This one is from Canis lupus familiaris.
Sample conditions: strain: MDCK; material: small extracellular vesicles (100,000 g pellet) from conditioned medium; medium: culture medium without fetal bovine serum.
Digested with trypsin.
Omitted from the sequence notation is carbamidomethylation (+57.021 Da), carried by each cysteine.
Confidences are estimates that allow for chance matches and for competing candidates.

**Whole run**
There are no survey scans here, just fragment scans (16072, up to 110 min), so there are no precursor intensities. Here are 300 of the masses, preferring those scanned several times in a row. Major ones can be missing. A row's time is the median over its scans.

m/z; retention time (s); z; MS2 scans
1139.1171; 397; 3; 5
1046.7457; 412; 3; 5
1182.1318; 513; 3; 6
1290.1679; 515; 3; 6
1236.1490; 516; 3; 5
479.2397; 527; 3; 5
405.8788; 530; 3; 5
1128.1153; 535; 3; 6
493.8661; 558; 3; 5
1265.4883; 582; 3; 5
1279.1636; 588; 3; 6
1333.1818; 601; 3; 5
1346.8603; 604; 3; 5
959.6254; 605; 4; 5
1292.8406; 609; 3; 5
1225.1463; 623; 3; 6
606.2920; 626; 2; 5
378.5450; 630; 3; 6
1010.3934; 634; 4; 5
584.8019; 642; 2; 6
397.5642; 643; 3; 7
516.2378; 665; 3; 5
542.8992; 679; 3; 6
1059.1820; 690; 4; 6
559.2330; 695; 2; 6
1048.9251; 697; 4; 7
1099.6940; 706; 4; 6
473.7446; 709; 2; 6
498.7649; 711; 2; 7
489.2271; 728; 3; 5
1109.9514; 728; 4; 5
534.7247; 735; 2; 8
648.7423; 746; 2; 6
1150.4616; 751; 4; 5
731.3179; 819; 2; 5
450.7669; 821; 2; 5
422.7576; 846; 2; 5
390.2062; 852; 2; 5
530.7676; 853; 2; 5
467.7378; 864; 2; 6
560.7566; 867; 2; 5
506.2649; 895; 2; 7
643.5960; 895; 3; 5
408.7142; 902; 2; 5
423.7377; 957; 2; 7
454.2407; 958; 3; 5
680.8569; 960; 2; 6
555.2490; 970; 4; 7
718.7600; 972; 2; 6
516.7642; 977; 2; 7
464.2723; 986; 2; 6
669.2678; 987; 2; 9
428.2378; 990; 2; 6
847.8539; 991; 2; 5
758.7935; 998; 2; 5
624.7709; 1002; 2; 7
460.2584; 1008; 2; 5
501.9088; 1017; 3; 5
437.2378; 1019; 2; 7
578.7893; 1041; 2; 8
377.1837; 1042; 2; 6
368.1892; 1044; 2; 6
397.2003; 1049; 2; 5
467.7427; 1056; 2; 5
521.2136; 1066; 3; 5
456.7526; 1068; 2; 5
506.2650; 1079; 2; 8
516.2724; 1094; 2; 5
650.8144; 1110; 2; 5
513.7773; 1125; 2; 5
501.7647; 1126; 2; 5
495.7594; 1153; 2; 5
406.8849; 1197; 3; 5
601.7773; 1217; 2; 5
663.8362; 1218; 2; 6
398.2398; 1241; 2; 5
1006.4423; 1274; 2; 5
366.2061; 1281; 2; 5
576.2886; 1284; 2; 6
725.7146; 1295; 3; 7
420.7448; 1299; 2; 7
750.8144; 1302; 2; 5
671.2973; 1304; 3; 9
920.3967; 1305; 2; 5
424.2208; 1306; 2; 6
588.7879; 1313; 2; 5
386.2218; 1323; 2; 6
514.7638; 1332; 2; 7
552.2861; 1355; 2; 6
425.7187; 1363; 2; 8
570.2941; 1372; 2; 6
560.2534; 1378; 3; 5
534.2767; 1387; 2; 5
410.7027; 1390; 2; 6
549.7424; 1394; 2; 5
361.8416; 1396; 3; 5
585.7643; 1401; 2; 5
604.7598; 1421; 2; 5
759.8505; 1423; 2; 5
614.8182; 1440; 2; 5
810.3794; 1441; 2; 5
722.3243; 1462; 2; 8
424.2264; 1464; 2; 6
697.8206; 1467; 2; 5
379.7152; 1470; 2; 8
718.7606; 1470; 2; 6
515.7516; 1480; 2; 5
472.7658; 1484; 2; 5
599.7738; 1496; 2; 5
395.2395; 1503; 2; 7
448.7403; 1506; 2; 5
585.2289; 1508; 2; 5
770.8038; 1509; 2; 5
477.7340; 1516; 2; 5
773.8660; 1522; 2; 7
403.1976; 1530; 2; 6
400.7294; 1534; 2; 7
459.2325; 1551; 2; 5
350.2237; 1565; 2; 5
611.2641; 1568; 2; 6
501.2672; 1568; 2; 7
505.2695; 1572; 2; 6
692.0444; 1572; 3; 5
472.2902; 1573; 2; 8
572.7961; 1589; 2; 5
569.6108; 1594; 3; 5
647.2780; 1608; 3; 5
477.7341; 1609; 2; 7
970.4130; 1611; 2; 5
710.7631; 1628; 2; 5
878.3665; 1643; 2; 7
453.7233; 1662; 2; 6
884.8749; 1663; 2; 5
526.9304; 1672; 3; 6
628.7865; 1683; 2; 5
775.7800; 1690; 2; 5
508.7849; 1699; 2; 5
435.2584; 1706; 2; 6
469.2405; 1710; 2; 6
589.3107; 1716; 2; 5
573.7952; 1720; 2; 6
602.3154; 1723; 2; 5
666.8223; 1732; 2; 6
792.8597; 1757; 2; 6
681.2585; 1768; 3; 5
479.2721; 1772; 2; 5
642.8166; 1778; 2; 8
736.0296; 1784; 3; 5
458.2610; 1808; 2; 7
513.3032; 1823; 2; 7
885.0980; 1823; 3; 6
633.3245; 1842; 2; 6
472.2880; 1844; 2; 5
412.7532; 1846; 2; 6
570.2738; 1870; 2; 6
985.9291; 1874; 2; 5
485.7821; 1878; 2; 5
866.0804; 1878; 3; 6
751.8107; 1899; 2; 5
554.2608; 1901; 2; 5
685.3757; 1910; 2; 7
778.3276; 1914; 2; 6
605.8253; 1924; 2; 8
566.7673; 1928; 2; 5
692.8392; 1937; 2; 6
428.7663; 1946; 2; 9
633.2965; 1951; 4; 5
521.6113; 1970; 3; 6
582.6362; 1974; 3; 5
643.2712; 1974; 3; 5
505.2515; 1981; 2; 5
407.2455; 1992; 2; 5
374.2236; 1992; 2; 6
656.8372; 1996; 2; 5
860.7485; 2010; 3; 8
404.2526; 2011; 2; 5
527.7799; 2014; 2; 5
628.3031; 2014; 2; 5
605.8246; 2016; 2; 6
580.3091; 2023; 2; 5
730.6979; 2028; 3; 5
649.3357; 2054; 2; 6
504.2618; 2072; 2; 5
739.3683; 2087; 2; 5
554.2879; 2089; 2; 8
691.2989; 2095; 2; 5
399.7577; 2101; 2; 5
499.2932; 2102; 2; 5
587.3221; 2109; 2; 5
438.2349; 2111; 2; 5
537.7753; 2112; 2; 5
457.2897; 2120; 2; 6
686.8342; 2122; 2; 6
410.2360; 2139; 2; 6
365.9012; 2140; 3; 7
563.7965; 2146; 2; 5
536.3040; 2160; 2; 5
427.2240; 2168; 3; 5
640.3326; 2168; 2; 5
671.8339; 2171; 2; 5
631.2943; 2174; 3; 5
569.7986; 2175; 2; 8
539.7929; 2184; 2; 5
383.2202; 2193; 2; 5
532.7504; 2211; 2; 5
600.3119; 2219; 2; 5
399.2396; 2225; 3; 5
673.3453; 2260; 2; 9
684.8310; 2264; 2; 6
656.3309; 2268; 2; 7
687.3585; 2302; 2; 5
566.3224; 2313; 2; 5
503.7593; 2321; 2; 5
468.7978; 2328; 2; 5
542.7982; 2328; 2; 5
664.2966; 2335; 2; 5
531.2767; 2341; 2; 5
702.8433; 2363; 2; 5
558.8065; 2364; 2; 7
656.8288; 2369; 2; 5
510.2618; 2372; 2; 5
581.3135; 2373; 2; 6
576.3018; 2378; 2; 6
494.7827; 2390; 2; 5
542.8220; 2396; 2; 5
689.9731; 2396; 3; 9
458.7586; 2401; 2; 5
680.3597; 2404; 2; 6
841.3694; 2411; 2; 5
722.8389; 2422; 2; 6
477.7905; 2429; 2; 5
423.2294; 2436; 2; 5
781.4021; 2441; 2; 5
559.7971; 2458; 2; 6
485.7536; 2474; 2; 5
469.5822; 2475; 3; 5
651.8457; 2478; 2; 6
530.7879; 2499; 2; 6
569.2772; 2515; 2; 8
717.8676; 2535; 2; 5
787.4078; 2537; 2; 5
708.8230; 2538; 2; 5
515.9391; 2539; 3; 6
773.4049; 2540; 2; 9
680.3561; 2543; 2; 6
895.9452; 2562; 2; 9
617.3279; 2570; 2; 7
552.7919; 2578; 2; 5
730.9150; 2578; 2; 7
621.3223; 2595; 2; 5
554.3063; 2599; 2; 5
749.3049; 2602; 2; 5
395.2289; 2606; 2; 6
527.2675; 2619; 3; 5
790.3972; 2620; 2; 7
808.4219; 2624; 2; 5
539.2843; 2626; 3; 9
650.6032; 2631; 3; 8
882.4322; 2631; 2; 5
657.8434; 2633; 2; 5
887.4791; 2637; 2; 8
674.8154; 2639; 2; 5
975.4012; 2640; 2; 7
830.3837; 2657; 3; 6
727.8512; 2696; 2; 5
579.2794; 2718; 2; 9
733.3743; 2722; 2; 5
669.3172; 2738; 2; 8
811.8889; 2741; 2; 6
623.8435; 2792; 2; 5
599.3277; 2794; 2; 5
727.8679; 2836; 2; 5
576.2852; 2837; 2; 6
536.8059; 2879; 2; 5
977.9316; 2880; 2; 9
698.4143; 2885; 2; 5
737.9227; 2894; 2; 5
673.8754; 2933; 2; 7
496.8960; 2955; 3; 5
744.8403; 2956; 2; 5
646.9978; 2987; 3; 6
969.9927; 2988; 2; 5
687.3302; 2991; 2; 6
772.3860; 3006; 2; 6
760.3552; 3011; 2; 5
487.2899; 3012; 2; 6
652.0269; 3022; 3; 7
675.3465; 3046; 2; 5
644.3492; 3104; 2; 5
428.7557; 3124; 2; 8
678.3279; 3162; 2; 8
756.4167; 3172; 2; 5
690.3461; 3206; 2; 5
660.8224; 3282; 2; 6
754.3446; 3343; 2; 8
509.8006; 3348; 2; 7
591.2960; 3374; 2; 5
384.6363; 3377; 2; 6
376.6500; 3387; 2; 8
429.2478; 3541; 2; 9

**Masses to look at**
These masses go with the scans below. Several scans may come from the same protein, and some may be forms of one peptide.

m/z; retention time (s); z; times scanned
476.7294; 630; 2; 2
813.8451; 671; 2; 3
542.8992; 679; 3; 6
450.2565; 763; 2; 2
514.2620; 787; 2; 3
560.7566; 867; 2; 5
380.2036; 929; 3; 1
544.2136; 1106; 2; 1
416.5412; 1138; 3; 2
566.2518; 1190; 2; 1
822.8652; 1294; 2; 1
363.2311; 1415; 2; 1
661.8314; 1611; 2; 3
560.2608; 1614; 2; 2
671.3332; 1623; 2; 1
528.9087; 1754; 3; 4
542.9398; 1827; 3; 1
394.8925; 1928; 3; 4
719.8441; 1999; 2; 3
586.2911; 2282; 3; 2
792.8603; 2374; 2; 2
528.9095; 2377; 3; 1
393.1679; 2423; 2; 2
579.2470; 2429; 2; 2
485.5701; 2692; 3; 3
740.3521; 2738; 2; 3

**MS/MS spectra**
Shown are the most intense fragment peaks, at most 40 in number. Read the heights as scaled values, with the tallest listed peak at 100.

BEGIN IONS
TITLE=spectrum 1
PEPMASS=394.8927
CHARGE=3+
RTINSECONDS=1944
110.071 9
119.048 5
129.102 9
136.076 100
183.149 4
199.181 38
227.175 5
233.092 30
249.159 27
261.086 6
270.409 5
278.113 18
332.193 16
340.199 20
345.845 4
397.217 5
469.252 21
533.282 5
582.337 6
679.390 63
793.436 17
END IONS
Assigned peaks:
mz,ion
110.071,Imm-H
129.102,y1-H2O
136.076,Imm-Y
199.181,a2
227.175,b2
278.113,int YN
332.193,y3
340.199,y6++
397.217,y7++
469.252,y4
533.282,int PLHGQ
582.337,y5
679.390,y6
793.436,y7
Suggested sequence: ILYNPLHGQK - very high
Source protein: CCN family member 1 (CCN1, A0A8C0NHR9)

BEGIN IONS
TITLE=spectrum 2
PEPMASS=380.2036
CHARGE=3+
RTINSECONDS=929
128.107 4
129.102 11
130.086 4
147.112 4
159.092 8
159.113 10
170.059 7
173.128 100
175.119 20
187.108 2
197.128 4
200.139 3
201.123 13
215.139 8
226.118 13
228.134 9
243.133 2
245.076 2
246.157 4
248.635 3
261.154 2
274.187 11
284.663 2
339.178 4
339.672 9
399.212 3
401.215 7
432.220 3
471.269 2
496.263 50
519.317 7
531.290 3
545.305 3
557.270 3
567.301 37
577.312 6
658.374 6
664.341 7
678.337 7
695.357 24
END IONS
Assigned peaks:
mz,ion
159.113,int SV-CO
173.128,a2
175.119,y1
187.108,int SV
200.139,int VQ-CO
201.123,b2
228.134,int VQ
248.635,y4++
339.178,y6-H2O++
339.672,y6-NH3++
399.212,y3
496.263,y4
567.301,y5
678.337,y6-NH3
695.357,y6
Suggested sequence: SLGSVQAPSHR - very high
Source protein: IF rod domain-containing protein (A0A8C0TP15)

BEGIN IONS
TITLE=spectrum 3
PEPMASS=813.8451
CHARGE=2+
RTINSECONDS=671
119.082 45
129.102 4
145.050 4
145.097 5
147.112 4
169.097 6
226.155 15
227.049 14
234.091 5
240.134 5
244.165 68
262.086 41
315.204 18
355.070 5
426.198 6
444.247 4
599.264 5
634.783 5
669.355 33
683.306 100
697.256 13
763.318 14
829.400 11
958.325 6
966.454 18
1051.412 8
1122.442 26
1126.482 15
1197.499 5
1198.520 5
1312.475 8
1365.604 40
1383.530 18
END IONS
Assigned peaks:
mz,ion
129.102,y1-H2O
147.112,y1
169.097,int PA
226.155,y2-H2O
234.091,a2
240.134,int PAA
244.165,y2
262.086,b2
315.204,y3
426.198,int PQEA
444.247,y4
599.264,y10++
634.783,y11++
669.355,y6
683.306,y12++
697.256,int PAACHC
763.318,y13++
829.400,y7
958.325,b8
966.454,y8
1126.482,y9
1197.499,y10
1312.475,b11
1365.604,y12
1383.530,b12
Suggested sequence: TCPAACHCPQEAPK - very high
Source protein: CCN family member 1 (CCN1, A0A8C0NHR9)

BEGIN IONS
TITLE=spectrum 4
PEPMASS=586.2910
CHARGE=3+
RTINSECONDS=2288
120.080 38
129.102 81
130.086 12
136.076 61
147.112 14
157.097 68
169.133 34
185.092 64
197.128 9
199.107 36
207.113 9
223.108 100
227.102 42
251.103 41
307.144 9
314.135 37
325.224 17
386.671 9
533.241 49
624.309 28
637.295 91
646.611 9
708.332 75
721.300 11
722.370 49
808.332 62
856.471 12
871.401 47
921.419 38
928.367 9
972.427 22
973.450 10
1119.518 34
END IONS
Assigned peaks:
mz,ion
120.080,Imm-F
129.102,y1-H2O
130.086,y1-NH3
136.076,Imm-Y
147.112,y1
157.097,a2
169.133,int PV-CO
185.092,b2
197.128,int PV
199.107,int PE-CO
227.102,int PE
314.135,b3
325.224,int PVK
624.309,y11++
637.295,y6
708.332,y7
722.370,y13++
871.401,y8
972.427,y9
1119.518,y10
Suggested sequence: SPEPVKFTYAGCSSVK - very high
Source protein: CCN family member 1 (CCN1, A0A8C0NHR9)

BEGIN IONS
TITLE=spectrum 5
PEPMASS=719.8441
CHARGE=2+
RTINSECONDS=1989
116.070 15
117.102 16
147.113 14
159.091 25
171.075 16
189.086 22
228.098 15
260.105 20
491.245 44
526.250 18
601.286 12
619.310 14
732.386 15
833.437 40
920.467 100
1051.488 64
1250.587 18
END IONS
Assigned peaks:
mz,ion
147.113,y1
159.091,Imm-W
171.075,b2-H2O
189.086,b2
228.098,b3-H2O
491.245,y4
601.286,y5-H2O
619.310,y5
732.386,y6
833.437,y7
920.467,y8
1250.587,y11
Suggested sequence: STGSWSTLQTQDK - very high
Source protein: Complement factor B (CFB, A0A8C0RS56)

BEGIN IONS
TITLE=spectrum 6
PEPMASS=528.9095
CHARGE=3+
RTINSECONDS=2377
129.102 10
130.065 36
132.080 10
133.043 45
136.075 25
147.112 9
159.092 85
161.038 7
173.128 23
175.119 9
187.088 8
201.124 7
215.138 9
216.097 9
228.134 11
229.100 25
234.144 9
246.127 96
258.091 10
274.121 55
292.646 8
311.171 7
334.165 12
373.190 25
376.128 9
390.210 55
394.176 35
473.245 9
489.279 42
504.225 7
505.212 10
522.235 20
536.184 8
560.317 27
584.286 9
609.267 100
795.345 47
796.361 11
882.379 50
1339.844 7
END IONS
Assigned peaks:
mz,ion
129.102,y1-H2O
133.043,a1
147.112,y1
159.092,Imm-W
216.097,int SQ
228.134,int VQ
234.144,y2
246.127,a2
274.121,b2
373.190,b3
376.128,int SQC
394.176,y3
504.225,y4-H2O
505.212,y4-NH3
522.235,y4
584.286,b5-H2O
609.267,y5
795.345,y6
882.379,y7
Suggested sequence: CIVQTTSWSQCSK - very high
Source protein: CCN family member 1 (CCN1, A0A8C0NHR9)

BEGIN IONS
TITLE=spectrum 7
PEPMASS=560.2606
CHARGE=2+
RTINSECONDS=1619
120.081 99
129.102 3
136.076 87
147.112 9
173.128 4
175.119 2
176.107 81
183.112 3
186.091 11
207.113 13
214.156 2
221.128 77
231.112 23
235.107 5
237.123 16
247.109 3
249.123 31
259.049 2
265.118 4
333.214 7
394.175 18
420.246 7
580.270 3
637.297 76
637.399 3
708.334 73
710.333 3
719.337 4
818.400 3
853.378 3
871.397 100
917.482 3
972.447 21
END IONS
Relative to scan 4, the neutral mass is about 637.34 Da lighter. Shared peaks include scan 4's y1, y6, y7, y8 and y9.
Assigned peaks:
mz,ion
120.081,Imm-F
129.102,y1-H2O
136.076,Imm-Y
147.112,y1
207.113,int YA-CO
221.128,a2
231.112,b2-H2O
235.107,int YA
237.123,int TY-CO
247.109,int TY-H2O
249.123,b2
265.118,int TY
333.214,y3
394.175,b3-H2O
420.246,y4
580.270,y5
637.297,y6
708.334,y7
853.378,y8-H2O
871.397,y8
972.447,y9
Suggested sequence: FTYAGCSSVK - very high
Source protein: CCN family member 1 (CCN1, A0A8C0NHR9)

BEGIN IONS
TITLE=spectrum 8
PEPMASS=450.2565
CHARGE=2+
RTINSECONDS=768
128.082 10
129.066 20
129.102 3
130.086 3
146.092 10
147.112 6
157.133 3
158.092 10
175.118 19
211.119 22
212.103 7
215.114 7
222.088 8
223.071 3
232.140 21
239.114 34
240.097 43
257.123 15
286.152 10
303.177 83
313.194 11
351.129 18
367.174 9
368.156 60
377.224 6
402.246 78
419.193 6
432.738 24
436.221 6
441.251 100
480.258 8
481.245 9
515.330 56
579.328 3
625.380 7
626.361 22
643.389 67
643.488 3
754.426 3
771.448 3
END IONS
Assigned peaks:
mz,ion
129.066,int AG
158.092,y1-NH3
175.118,y1
215.114,y2-NH3
232.140,y2
239.114,b2-H2O
240.097,b2-NH3
257.123,b2
286.152,y3-NH3
303.177,y3
367.174,b3-H2O
368.156,b3-NH3
402.246,y4
441.251,prec-H2O++
480.258,b4-H2O
481.245,b4-NH3
515.330,y5
579.328,b5-H2O
626.361,y6-NH3
643.389,y6
754.426,y7-NH3
771.448,y7
Suggested sequence: QQQLVAGR - very high
Source protein: Endothelin-1 (EDN1, P13206)

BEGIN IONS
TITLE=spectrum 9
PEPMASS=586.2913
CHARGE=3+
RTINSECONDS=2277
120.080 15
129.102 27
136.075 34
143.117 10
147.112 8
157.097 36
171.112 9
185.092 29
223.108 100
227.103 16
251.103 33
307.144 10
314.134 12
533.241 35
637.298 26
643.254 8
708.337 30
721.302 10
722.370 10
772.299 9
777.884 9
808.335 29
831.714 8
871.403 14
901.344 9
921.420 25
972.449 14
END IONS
The same precursor as scan 4 and at about the same time. Recurring here: scan 4's b2, b3, y1, y6, y7, y8, y9 and y13++.
Assigned peaks:
mz,ion
120.080,Imm-F
129.102,y1-H2O
136.075,Imm-Y
147.112,y1
157.097,a2
185.092,b2
227.103,int PE
314.134,b3
637.298,y6
708.337,y7
722.370,y13++
777.884,y14-H2O++
871.403,y8
972.449,y9
Suggested sequence: SPEPVKFTYAGCSSVK - high
Source protein: CCN family member 1 (CCN1, A0A8C0NHR9)

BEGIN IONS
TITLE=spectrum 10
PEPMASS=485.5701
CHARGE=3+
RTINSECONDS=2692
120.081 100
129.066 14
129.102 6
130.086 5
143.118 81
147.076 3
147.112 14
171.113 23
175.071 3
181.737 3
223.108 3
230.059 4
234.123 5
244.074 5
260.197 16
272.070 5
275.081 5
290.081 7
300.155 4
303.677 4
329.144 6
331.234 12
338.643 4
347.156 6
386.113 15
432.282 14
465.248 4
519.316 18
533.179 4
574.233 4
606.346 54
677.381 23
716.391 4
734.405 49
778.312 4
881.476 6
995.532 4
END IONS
Assigned peaks:
mz,ion
120.081,Imm-F
129.066,int GA
129.102,y1-H2O
130.086,y1-NH3
143.118,a2
147.076,int SS-CO
147.112,y1
171.113,b2
175.071,int SS
260.197,y2
272.070,int EC-H2O
275.081,int CN
290.081,int EC
300.155,b3
303.677,y6++
331.234,y3
347.156,int ASST
432.282,y4
519.316,y5
574.233,b5
606.346,y6
677.381,y7
716.391,y8-H2O
734.405,y8
778.312,b7
881.476,y9
Suggested sequence: GLECNFGASSTALK - very high
Source protein: CCN family member 1 (CCN1, A0A8C0NHR9)

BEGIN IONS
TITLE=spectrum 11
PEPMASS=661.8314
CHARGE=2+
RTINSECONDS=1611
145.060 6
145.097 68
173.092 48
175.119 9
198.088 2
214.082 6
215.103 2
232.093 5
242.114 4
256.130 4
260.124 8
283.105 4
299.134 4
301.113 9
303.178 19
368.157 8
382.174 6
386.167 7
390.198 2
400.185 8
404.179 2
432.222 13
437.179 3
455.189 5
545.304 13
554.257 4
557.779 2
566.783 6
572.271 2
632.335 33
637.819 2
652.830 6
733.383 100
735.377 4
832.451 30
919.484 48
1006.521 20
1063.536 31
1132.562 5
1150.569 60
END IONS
Assigned peaks:
mz,ion
145.060,int SG
145.097,a2
173.092,b2
175.119,y1
214.082,int SGS-H2O
232.093,int SGS
242.114,b3-H2O
260.124,b3
299.134,b4-H2O
303.178,y3
386.167,b5-H2O
404.179,b5
432.222,y4
545.304,y5
566.783,y12-H2O++
572.271,b7-H2O
632.335,y6
652.830,prec-H2O++
733.383,y7
832.451,y8
919.484,y9
1006.521,y10
1063.536,y11
1132.562,y12-H2O
1150.569,y12
Suggested sequence: TASGSSVTSLEGAR - very high
Source protein: N-myc downstream regulated 1 (NDRG1, A0A8P0NYY3)

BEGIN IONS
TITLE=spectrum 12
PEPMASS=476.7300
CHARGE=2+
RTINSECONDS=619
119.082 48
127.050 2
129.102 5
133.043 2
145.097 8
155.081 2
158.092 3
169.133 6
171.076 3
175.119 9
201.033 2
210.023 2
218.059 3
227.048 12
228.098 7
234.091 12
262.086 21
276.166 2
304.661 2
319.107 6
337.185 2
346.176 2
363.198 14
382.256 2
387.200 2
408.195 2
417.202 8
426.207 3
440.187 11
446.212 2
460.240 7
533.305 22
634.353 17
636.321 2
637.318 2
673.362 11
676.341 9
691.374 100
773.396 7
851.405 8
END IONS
Assigned peaks:
mz,ion
133.043,Imm-C(cam)
158.092,y1-NH3
175.119,y1
218.059,int CG
234.091,a2
262.086,b2
276.166,y2
319.107,b3
337.185,y7-H2O++
346.176,y3-NH3
363.198,y3
417.202,y8-H2O++
426.207,y8++
533.305,y5
634.353,y6
673.362,y7-H2O
691.374,y7
851.405,y8
Suggested sequence: TCGTGISTR - very high
Source protein: CCN family member 1 (CCN1, A0A8C0NHR9)

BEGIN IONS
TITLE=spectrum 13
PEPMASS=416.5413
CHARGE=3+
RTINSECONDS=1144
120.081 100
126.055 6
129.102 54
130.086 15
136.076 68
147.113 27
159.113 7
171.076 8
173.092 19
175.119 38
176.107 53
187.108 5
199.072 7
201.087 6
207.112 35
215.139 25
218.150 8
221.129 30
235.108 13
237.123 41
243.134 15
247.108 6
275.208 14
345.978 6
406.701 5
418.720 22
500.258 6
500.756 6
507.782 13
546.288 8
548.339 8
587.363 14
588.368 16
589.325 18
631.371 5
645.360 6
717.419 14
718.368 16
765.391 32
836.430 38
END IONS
Against scan 7, this peptide measures about 128.10 Da heavier. The peaks in common include that scan's y1. Moved by the same mass: that scan's y4 to 548.339 (y5 here), y6 to 765.391 (y7 here), y7 to 836.430 (y8 here).
Assigned peaks:
mz,ion
120.081,Imm-F
129.102,y1-H2O
130.086,y1-NH3
136.076,Imm-Y
147.113,y1
159.113,int SV-CO
187.108,int SV
207.112,int YA-CO
221.129,a2
235.108,int YA
275.208,y2
418.720,y8++
500.258,y9++
500.756,y9++ isotope
548.339,y5
765.391,y7
836.430,y8
Suggested sequence: FTYAGCSSVKK - very high
Source protein: CCN family member 1 (CCN1, A0A8C0NHR9)

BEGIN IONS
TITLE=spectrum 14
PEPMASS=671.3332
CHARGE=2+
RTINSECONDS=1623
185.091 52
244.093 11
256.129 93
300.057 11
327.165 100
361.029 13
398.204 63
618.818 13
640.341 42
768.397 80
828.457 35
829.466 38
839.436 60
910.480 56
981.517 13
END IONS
Assigned peaks: none
Suggested sequence: no peptide assigned

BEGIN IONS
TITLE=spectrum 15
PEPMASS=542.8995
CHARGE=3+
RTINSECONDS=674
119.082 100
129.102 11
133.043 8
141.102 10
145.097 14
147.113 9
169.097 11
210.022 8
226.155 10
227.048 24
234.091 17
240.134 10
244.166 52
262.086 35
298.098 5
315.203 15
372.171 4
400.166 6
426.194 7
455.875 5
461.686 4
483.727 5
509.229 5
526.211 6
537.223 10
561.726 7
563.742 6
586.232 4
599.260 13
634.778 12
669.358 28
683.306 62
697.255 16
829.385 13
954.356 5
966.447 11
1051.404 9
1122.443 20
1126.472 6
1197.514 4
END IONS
Same neutral mass as scan 3, at another charge and at about the same time. Shared peaks include scan 3's y6, y7, y8, y9, y10, y10++, y11++ and y12++.
Assigned peaks:
mz,ion
129.102,y1-H2O
133.043,Imm-C(cam)
141.102,int PA-CO
147.113,y1
169.097,int PA
226.155,y2-H2O
234.091,a2
240.134,int PAA
244.166,y2
262.086,b2
298.098,int CH
315.203,y3
400.166,int CPAA
455.875,y12+++
483.727,y8++
537.223,prec-NH3+++
563.742,y9++
599.260,y10++
634.778,y11++
669.358,y6
683.306,y12++
697.255,int PAACHC
829.385,y7
966.447,y8
1126.472,y9
1197.514,y10
Suggested sequence: TCPAACHCPQEAPK - very high
Source protein: CCN family member 1 (CCN1, A0A8C0NHR9)

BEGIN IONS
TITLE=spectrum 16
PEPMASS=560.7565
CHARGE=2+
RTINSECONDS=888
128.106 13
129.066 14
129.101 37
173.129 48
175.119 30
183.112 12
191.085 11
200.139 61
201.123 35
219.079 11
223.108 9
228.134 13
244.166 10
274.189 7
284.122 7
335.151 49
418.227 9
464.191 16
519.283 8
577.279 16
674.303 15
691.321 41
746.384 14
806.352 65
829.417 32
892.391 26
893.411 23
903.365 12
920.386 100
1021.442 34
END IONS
Assigned peaks:
mz,ion
173.129,a2
175.119,y1
183.112,b2-H2O
200.139,int NL-CO
201.123,b2
228.134,int NL
335.151,y2
464.191,y3
577.279,y4
674.303,y5-NH3
691.321,y5
806.352,y6
903.365,y7-NH3
920.386,y7
1021.442,y8
Suggested sequence: VTNDNLECR - very high
Source protein: CCN family member 1 (CCN1, A0A8C0NHR9)

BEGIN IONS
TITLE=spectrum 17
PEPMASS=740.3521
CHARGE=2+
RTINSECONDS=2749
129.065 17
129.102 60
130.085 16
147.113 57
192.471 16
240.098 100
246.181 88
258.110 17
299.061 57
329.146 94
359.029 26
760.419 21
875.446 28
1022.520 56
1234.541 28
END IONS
Assigned peaks:
mz,ion
129.102,y1-H2O
130.085,y1-NH3
147.113,y1
240.098,b2-H2O
246.181,y2
258.110,b2
329.146,b3
760.419,y7
875.446,y8
1022.520,y9
Suggested sequence: [Acetyl]-SQAEFDKAAEDVK - very high
Source protein: Acyl-CoA-binding protein (DBI, Q9TQX6)

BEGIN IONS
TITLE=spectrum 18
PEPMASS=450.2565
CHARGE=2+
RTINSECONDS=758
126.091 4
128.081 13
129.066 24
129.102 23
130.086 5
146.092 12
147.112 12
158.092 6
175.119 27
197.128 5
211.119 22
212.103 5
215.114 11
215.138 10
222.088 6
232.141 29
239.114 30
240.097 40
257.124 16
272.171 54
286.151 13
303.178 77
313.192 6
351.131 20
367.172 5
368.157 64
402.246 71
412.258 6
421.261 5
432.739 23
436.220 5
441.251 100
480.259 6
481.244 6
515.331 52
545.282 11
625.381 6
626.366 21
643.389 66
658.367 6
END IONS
Same precursor as scan 8 and at about the same time. Recurring here: that scan's b2, y1, y2, y3, y4, y5 and y6.
Assigned peaks:
mz,ion
129.066,int AG
158.092,y1-NH3
175.119,y1
215.114,y2-NH3
232.141,y2
239.114,b2-H2O
240.097,b2-NH3
257.124,b2
286.151,y3-NH3
303.178,y3
367.172,b3-H2O
368.157,b3-NH3
402.246,y4
412.258,int QLVA
441.251,prec-H2O++
480.259,b4-H2O
481.244,b4-NH3
515.331,y5
626.366,y6-NH3
643.389,y6
Suggested sequence: QQQLVAGR - very high
Source protein: Endothelin-1 (EDN1, P13206)

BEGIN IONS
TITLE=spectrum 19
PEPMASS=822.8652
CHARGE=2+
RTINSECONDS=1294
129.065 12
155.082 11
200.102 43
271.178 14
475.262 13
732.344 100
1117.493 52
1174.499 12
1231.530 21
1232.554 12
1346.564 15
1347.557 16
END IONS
Assigned peaks:
mz,ion
129.065,b2
155.082,int GP
200.102,b3
475.262,y5
732.344,y7
1117.493,y10
1174.499,y11
1231.530,y12
1346.564,y13
1347.557,y13 isotope
Suggested sequence: GAAVDGGPCQPCGGSVR - very high
Source protein: Ephrin type-A receptor 1 (EPHA1, A0A8C0RI01)

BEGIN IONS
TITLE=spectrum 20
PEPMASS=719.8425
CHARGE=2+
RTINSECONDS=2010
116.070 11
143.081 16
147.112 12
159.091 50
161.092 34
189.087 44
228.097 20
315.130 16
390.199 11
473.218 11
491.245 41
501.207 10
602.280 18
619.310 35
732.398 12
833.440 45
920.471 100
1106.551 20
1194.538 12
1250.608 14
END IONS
The same precursor as scan 5 and at about the same time. The peaks in common include that scan's b2, y1, y4, y5, y6, y7, y8 and y11.
Assigned peaks:
mz,ion
147.112,y1
159.091,Imm-W
161.092,a2
189.087,b2
228.097,b3-H2O
315.130,b4-H2O
390.199,y3
491.245,y4
501.207,b5-H2O
602.280,y5-NH3
619.310,y5
732.398,y6
833.440,y7
920.471,y8
1106.551,y9
1250.608,y11
Suggested sequence: STGSWSTLQTQDK - very high
Source protein: Complement factor B (CFB, A0A8C0RS56)

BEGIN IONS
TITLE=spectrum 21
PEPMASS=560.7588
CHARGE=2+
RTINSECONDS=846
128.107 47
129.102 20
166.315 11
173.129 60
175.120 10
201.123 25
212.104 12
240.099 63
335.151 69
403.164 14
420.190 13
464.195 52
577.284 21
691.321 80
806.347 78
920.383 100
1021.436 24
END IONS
Same precursor as scan 16. Recurring here: scan 16's y1, y2, y3, y4, y5, y6, y7 and y8.
Assigned peaks:
mz,ion
173.129,a2
175.120,y1
201.123,b2
335.151,y2
403.164,int LEC
464.195,y3
577.284,y4
691.321,y5
806.347,y6
920.383,y7
1021.436,y8
Suggested sequence: VTNDNLECR - very high
Source protein: CCN family member 1 (CCN1, A0A8C0NHR9)

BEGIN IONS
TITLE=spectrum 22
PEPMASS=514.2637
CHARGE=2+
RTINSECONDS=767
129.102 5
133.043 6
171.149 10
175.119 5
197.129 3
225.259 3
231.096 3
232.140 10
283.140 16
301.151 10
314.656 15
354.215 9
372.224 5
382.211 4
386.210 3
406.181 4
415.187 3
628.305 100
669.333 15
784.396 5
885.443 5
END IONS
Assigned peaks:
mz,ion
175.119,y1
314.656,y6++
382.211,b4-H2O
628.305,y6
885.443,y8
Suggested sequence: AAKEGPDSPR - low
Source protein: Myosin XVIIIB (MYO18B, A0A8P0NDG3), if the peptide is right

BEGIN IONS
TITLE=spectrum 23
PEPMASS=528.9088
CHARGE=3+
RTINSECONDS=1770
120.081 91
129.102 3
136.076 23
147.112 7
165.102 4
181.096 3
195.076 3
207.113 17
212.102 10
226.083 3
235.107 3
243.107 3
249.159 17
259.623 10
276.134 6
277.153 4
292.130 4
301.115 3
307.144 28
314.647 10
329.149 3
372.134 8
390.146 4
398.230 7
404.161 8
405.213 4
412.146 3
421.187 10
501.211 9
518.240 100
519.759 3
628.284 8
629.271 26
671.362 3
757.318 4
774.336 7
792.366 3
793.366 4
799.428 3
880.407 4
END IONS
Assigned peaks:
mz,ion
120.081,Imm-F
129.102,y1-H2O
136.076,Imm-Y
147.112,y1
207.113,int SF-CO
212.102,int PN
235.107,int SF
243.107,int QN
249.159,a2
259.623,y4++
276.134,int FQ
277.153,b2
292.130,int YQ
301.115,int NGE
307.144,y2
372.134,int PNC
404.161,y3-NH3
405.213,b3
421.187,y3
501.211,y4-NH3
518.240,y4
629.271,y5-NH3
774.336,b7-H2O
793.366,y6
880.407,y7
Suggested sequence: IYQNGESFQPNCK - very high
Source protein: CCN family member 1 (CCN1, A0A8C0NHR9)

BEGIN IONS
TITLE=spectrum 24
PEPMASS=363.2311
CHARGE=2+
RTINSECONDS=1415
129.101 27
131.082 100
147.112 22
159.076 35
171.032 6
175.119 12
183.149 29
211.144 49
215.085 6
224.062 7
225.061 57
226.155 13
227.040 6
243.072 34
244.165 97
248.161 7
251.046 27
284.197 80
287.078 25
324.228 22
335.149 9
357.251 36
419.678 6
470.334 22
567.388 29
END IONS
Assigned peaks:
mz,ion
129.101,y1-H2O
131.082,a2
147.112,y1
159.076,b2
183.149,int PL-CO
211.144,int PL
226.155,y2-H2O
244.165,y2
284.197,y5++
324.228,int PLL
357.251,y3
470.334,y4
567.388,y5
Suggested sequence: SAPLLPK - very high
Source protein: Metastasis-associated in colon cancer protein 1 (A0A8C0PIK2)

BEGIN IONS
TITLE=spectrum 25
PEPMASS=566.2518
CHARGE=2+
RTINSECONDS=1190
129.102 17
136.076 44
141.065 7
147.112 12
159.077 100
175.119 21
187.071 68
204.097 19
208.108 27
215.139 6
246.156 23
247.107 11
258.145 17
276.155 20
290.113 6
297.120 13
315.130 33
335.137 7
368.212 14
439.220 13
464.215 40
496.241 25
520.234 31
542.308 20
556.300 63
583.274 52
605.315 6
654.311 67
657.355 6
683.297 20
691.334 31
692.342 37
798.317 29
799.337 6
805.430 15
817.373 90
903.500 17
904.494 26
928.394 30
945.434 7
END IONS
Assigned peaks:
mz,ion
129.102,y1-H2O
136.076,Imm-Y
147.112,y1
159.077,a2
187.071,b2
258.145,y2-H2O
276.155,y2
297.120,b3-H2O
315.130,b3
439.220,y3
464.215,y8-H2O++
496.241,y4
583.274,y5
654.311,y6
817.373,y7
945.434,y8
Suggested sequence: DAQYASGYEK - very high
Source protein: Complement factor B (CFB, A0A8C0RS56)

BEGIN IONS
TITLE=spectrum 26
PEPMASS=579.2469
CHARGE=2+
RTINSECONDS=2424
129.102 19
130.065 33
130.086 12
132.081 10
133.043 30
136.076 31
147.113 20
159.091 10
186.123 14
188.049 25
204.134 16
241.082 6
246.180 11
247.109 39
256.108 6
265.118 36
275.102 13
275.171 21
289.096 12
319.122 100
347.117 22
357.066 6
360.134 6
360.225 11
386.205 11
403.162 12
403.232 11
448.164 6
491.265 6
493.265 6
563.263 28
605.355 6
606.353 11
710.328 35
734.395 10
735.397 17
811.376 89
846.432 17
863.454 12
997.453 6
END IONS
Assigned peaks:
mz,ion
129.102,y1-H2O
130.086,y1-NH3
133.043,a1
147.113,y1
159.091,Imm-W
186.123,y2-H2O
204.134,y2
275.171,y3
289.096,int CQ
319.122,a2
347.117,b2
360.134,int CQA
386.205,y4-NH3
403.232,y4
448.164,b3
563.263,y5
710.328,y6
811.376,y7
997.453,y8
Suggested sequence: CWTFCQAGK - very high
Source protein: Endothelin-1 (EDN1, P13206)

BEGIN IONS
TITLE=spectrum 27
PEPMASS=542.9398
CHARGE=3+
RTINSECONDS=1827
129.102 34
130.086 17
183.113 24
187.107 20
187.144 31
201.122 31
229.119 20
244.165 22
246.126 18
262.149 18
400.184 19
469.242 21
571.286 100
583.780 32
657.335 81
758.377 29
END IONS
Assigned peaks:
mz,ion
129.102,y1-H2O
130.086,y1-NH3
201.122,a2
229.119,b2
244.165,y2
400.184,int TPNS
469.242,y5-NH3
583.780,y13-H2O++
657.335,y7
758.377,y8
Suggested sequence: LDITPNSGATGNNAGPK - high
Source protein: N-myc downstream regulated 1 (NDRG1, A0A8P0NYY3)

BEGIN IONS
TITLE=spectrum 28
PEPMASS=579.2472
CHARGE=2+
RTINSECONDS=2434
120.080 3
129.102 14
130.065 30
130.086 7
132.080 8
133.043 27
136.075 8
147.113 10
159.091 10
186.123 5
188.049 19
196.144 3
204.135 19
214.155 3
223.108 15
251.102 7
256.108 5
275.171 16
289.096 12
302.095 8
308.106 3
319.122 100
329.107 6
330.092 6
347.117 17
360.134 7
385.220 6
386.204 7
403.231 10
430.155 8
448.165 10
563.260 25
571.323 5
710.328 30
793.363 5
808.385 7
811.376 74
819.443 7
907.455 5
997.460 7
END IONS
The same precursor as scan 26 and at about the same time. Recurring here: that scan's y1, y2, y3, y4, y5, y6, y7 and y8.
Assigned peaks:
mz,ion
120.080,Imm-F
129.102,y1-H2O
130.086,y1-NH3
133.043,a1
147.113,y1
159.091,Imm-W
186.123,y2-H2O
204.135,y2
275.171,y3
289.096,int CQ
308.106,int FC
319.122,a2
329.107,b2-H2O
347.117,b2
360.134,int CQA
385.220,y4-H2O
386.204,y4-NH3
403.231,y4
430.155,b3-H2O
448.165,b3
563.260,y5
710.328,y6
793.363,y7-H2O
811.376,y7
997.460,y8
Suggested sequence: CWTFCQAGK - very high
Source protein: Endothelin-1 (EDN1, P13206)

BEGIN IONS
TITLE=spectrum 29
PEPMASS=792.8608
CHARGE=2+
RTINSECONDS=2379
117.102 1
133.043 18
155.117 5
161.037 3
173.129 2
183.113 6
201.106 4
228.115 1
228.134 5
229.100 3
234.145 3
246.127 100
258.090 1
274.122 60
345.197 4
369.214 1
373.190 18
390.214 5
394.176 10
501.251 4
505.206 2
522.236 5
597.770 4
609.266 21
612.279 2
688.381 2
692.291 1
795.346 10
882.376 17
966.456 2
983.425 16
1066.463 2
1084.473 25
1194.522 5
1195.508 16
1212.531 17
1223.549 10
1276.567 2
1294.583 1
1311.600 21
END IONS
Same neutral mass as scan 6, in a different charge state and at about the same time. Shared peaks include scan 6's b2, b3, y2, y3, y4, y5, y6 and y7.
Assigned peaks:
mz,ion
133.043,a1
228.134,int VQ
234.145,y2
246.127,a2
274.122,b2
345.197,a3
373.190,b3
394.176,y3
501.251,b4
505.206,y4-NH3
522.236,y4
597.770,y10-H2O++
609.266,y5
795.346,y6
882.376,y7
983.425,y8
1066.463,y9-H2O
1084.473,y9
1194.522,y10-H2O
1195.508,y10-NH3
1212.531,y10
1294.583,y11-NH3
1311.600,y11
Suggested sequence: CIVQTTSWSQCSK - very high
Source protein: CCN family member 1 (CCN1, A0A8C0NHR9)

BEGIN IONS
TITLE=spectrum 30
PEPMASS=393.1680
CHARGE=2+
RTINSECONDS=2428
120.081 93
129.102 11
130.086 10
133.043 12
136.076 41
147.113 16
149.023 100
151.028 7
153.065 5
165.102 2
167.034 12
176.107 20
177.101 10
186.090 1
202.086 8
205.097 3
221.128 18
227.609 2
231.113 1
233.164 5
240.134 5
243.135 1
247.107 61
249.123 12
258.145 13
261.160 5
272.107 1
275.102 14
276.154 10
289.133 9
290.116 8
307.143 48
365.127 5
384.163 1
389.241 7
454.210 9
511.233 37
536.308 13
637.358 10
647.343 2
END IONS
Assigned peaks: none
Suggested sequence: unknown

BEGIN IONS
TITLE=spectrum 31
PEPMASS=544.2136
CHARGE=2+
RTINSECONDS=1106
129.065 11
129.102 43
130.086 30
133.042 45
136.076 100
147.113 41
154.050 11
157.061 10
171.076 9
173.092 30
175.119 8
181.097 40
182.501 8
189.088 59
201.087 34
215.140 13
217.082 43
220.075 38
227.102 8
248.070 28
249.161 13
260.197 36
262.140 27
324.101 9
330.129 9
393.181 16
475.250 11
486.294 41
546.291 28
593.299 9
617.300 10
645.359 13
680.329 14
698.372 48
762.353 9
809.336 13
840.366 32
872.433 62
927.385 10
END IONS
Assigned peaks:
mz,ion
129.102,y1-H2O
130.086,y1-NH3
133.042,a1
147.113,y1
220.075,a2
248.070,b2
262.140,y2
393.181,y3
593.299,y5
680.329,y6
840.366,y7
927.385,y8
Suggested sequence: CSCSSLMDK - very high
Source protein: Endothelin-1 (EDN1, P13206)

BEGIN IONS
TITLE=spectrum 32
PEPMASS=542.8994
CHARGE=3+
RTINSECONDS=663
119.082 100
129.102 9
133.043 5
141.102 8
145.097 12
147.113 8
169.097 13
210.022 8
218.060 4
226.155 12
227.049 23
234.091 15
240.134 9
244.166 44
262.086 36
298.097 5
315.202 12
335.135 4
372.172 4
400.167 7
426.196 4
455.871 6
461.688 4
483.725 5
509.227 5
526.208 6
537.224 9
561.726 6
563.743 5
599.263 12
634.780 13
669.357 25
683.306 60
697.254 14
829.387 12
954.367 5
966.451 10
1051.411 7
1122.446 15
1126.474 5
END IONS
The same precursor as scan 15 and at about the same time. Shared peaks include that scan's y8, y8++, y9, y9++, y10++, y11++, y12++ and y12+++.
Assigned peaks:
mz,ion
129.102,y1-H2O
133.043,Imm-C(cam)
141.102,int PA-CO
147.113,y1
169.097,int PA
226.155,y2-H2O
234.091,a2
240.134,int PAA
244.166,y2
262.086,b2
298.097,int CH
315.202,y3
400.167,int CPAA
426.196,int PQEA
455.871,y12+++
483.725,y8++
537.224,prec-NH3+++
563.743,y9++
599.263,y10++
634.780,y11++
669.357,y6
683.306,y12++
697.254,int PAACHC
829.387,y7
966.451,y8
1126.474,y9
Suggested sequence: TCPAACHCPQEAPK - very high
Source protein: CCN family member 1 (CCN1, A0A8C0NHR9)

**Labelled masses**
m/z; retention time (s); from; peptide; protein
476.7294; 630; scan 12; TCGTGISTR; CCN1
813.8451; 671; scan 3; TCPAACHCPQEAPK; CCN1
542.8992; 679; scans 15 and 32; TCPAACHCPQEAPK; CCN1
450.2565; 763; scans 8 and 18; QQQLVAGR; EDN1
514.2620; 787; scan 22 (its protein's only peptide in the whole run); AAKEGPDSPR (only a guess); MYO18B, if the peptide is right (rests on one peptide)
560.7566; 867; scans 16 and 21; VTNDNLECR; CCN1
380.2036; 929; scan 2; SLGSVQAPSHR; IF rod domain-containing protein (A0A8C0TP15)
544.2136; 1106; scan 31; CSCSSLMDK; EDN1
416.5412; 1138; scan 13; FTYAGCSSVKK; CCN1
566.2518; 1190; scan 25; DAQYASGYEK; CFB
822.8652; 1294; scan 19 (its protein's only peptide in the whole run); GAAVDGGPCQPCGGSVR; EPHA1 (rests on one peptide)
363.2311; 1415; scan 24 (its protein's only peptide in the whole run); SAPLLPK; Metastasis-associated in colon cancer protein 1 (A0A8C0PIK2) (rests on one peptide)
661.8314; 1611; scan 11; TASGSSVTSLEGAR; NDRG1
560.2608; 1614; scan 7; FTYAGCSSVK; CCN1
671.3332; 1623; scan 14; no label; -
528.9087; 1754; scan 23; IYQNGESFQPNCK; CCN1
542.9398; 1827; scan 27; LDITPNSGATGNNAGPK; NDRG1
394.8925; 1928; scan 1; ILYNPLHGQK; CCN1
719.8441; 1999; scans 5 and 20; STGSWSTLQTQDK; CFB
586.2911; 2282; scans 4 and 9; SPEPVKFTYAGCSSVK; CCN1
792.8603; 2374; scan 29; CIVQTTSWSQCSK; CCN1
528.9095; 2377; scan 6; CIVQTTSWSQCSK; CCN1
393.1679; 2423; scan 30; no label; -
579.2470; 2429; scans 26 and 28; CWTFCQAGK; EDN1
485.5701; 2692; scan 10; GLECNFGASSTALK; CCN1
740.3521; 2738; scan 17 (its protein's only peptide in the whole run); [Acetyl]-SQAEFDKAAEDVK; DBI (rests on one peptide)

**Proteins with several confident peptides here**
- Scans 1, 3, 4, 6, 7, 9, 10, 12, 13, 15, 16, 21, 23, 29 and 32: 10 peptides of CCN family member 1 (CCN1, A0A8C0NHR9). These scans cover residues 25-38, 75-88, 106-118, 219-259 and 324-340 of its 413 residues.
- Scans 5, 20 and 25: 2 peptides of Complement factor B (CFB, A0A8C0RS56). These scans cover residues 108-120 and 692-701 of its 797 residues.
- Scans 8, 18, 26, 28 and 31: 3 peptides of Endothelin-1 (EDN1, P13206). These scans cover residues 53-61, 120-128 and 158-165 of its 202 residues.
- Scans 11 and 27: 2 peptides of N-myc downstream regulated 1 (NDRG1, A0A8P0NYY3). These scans cover residues 385-398 and 419-435 of its 441 residues.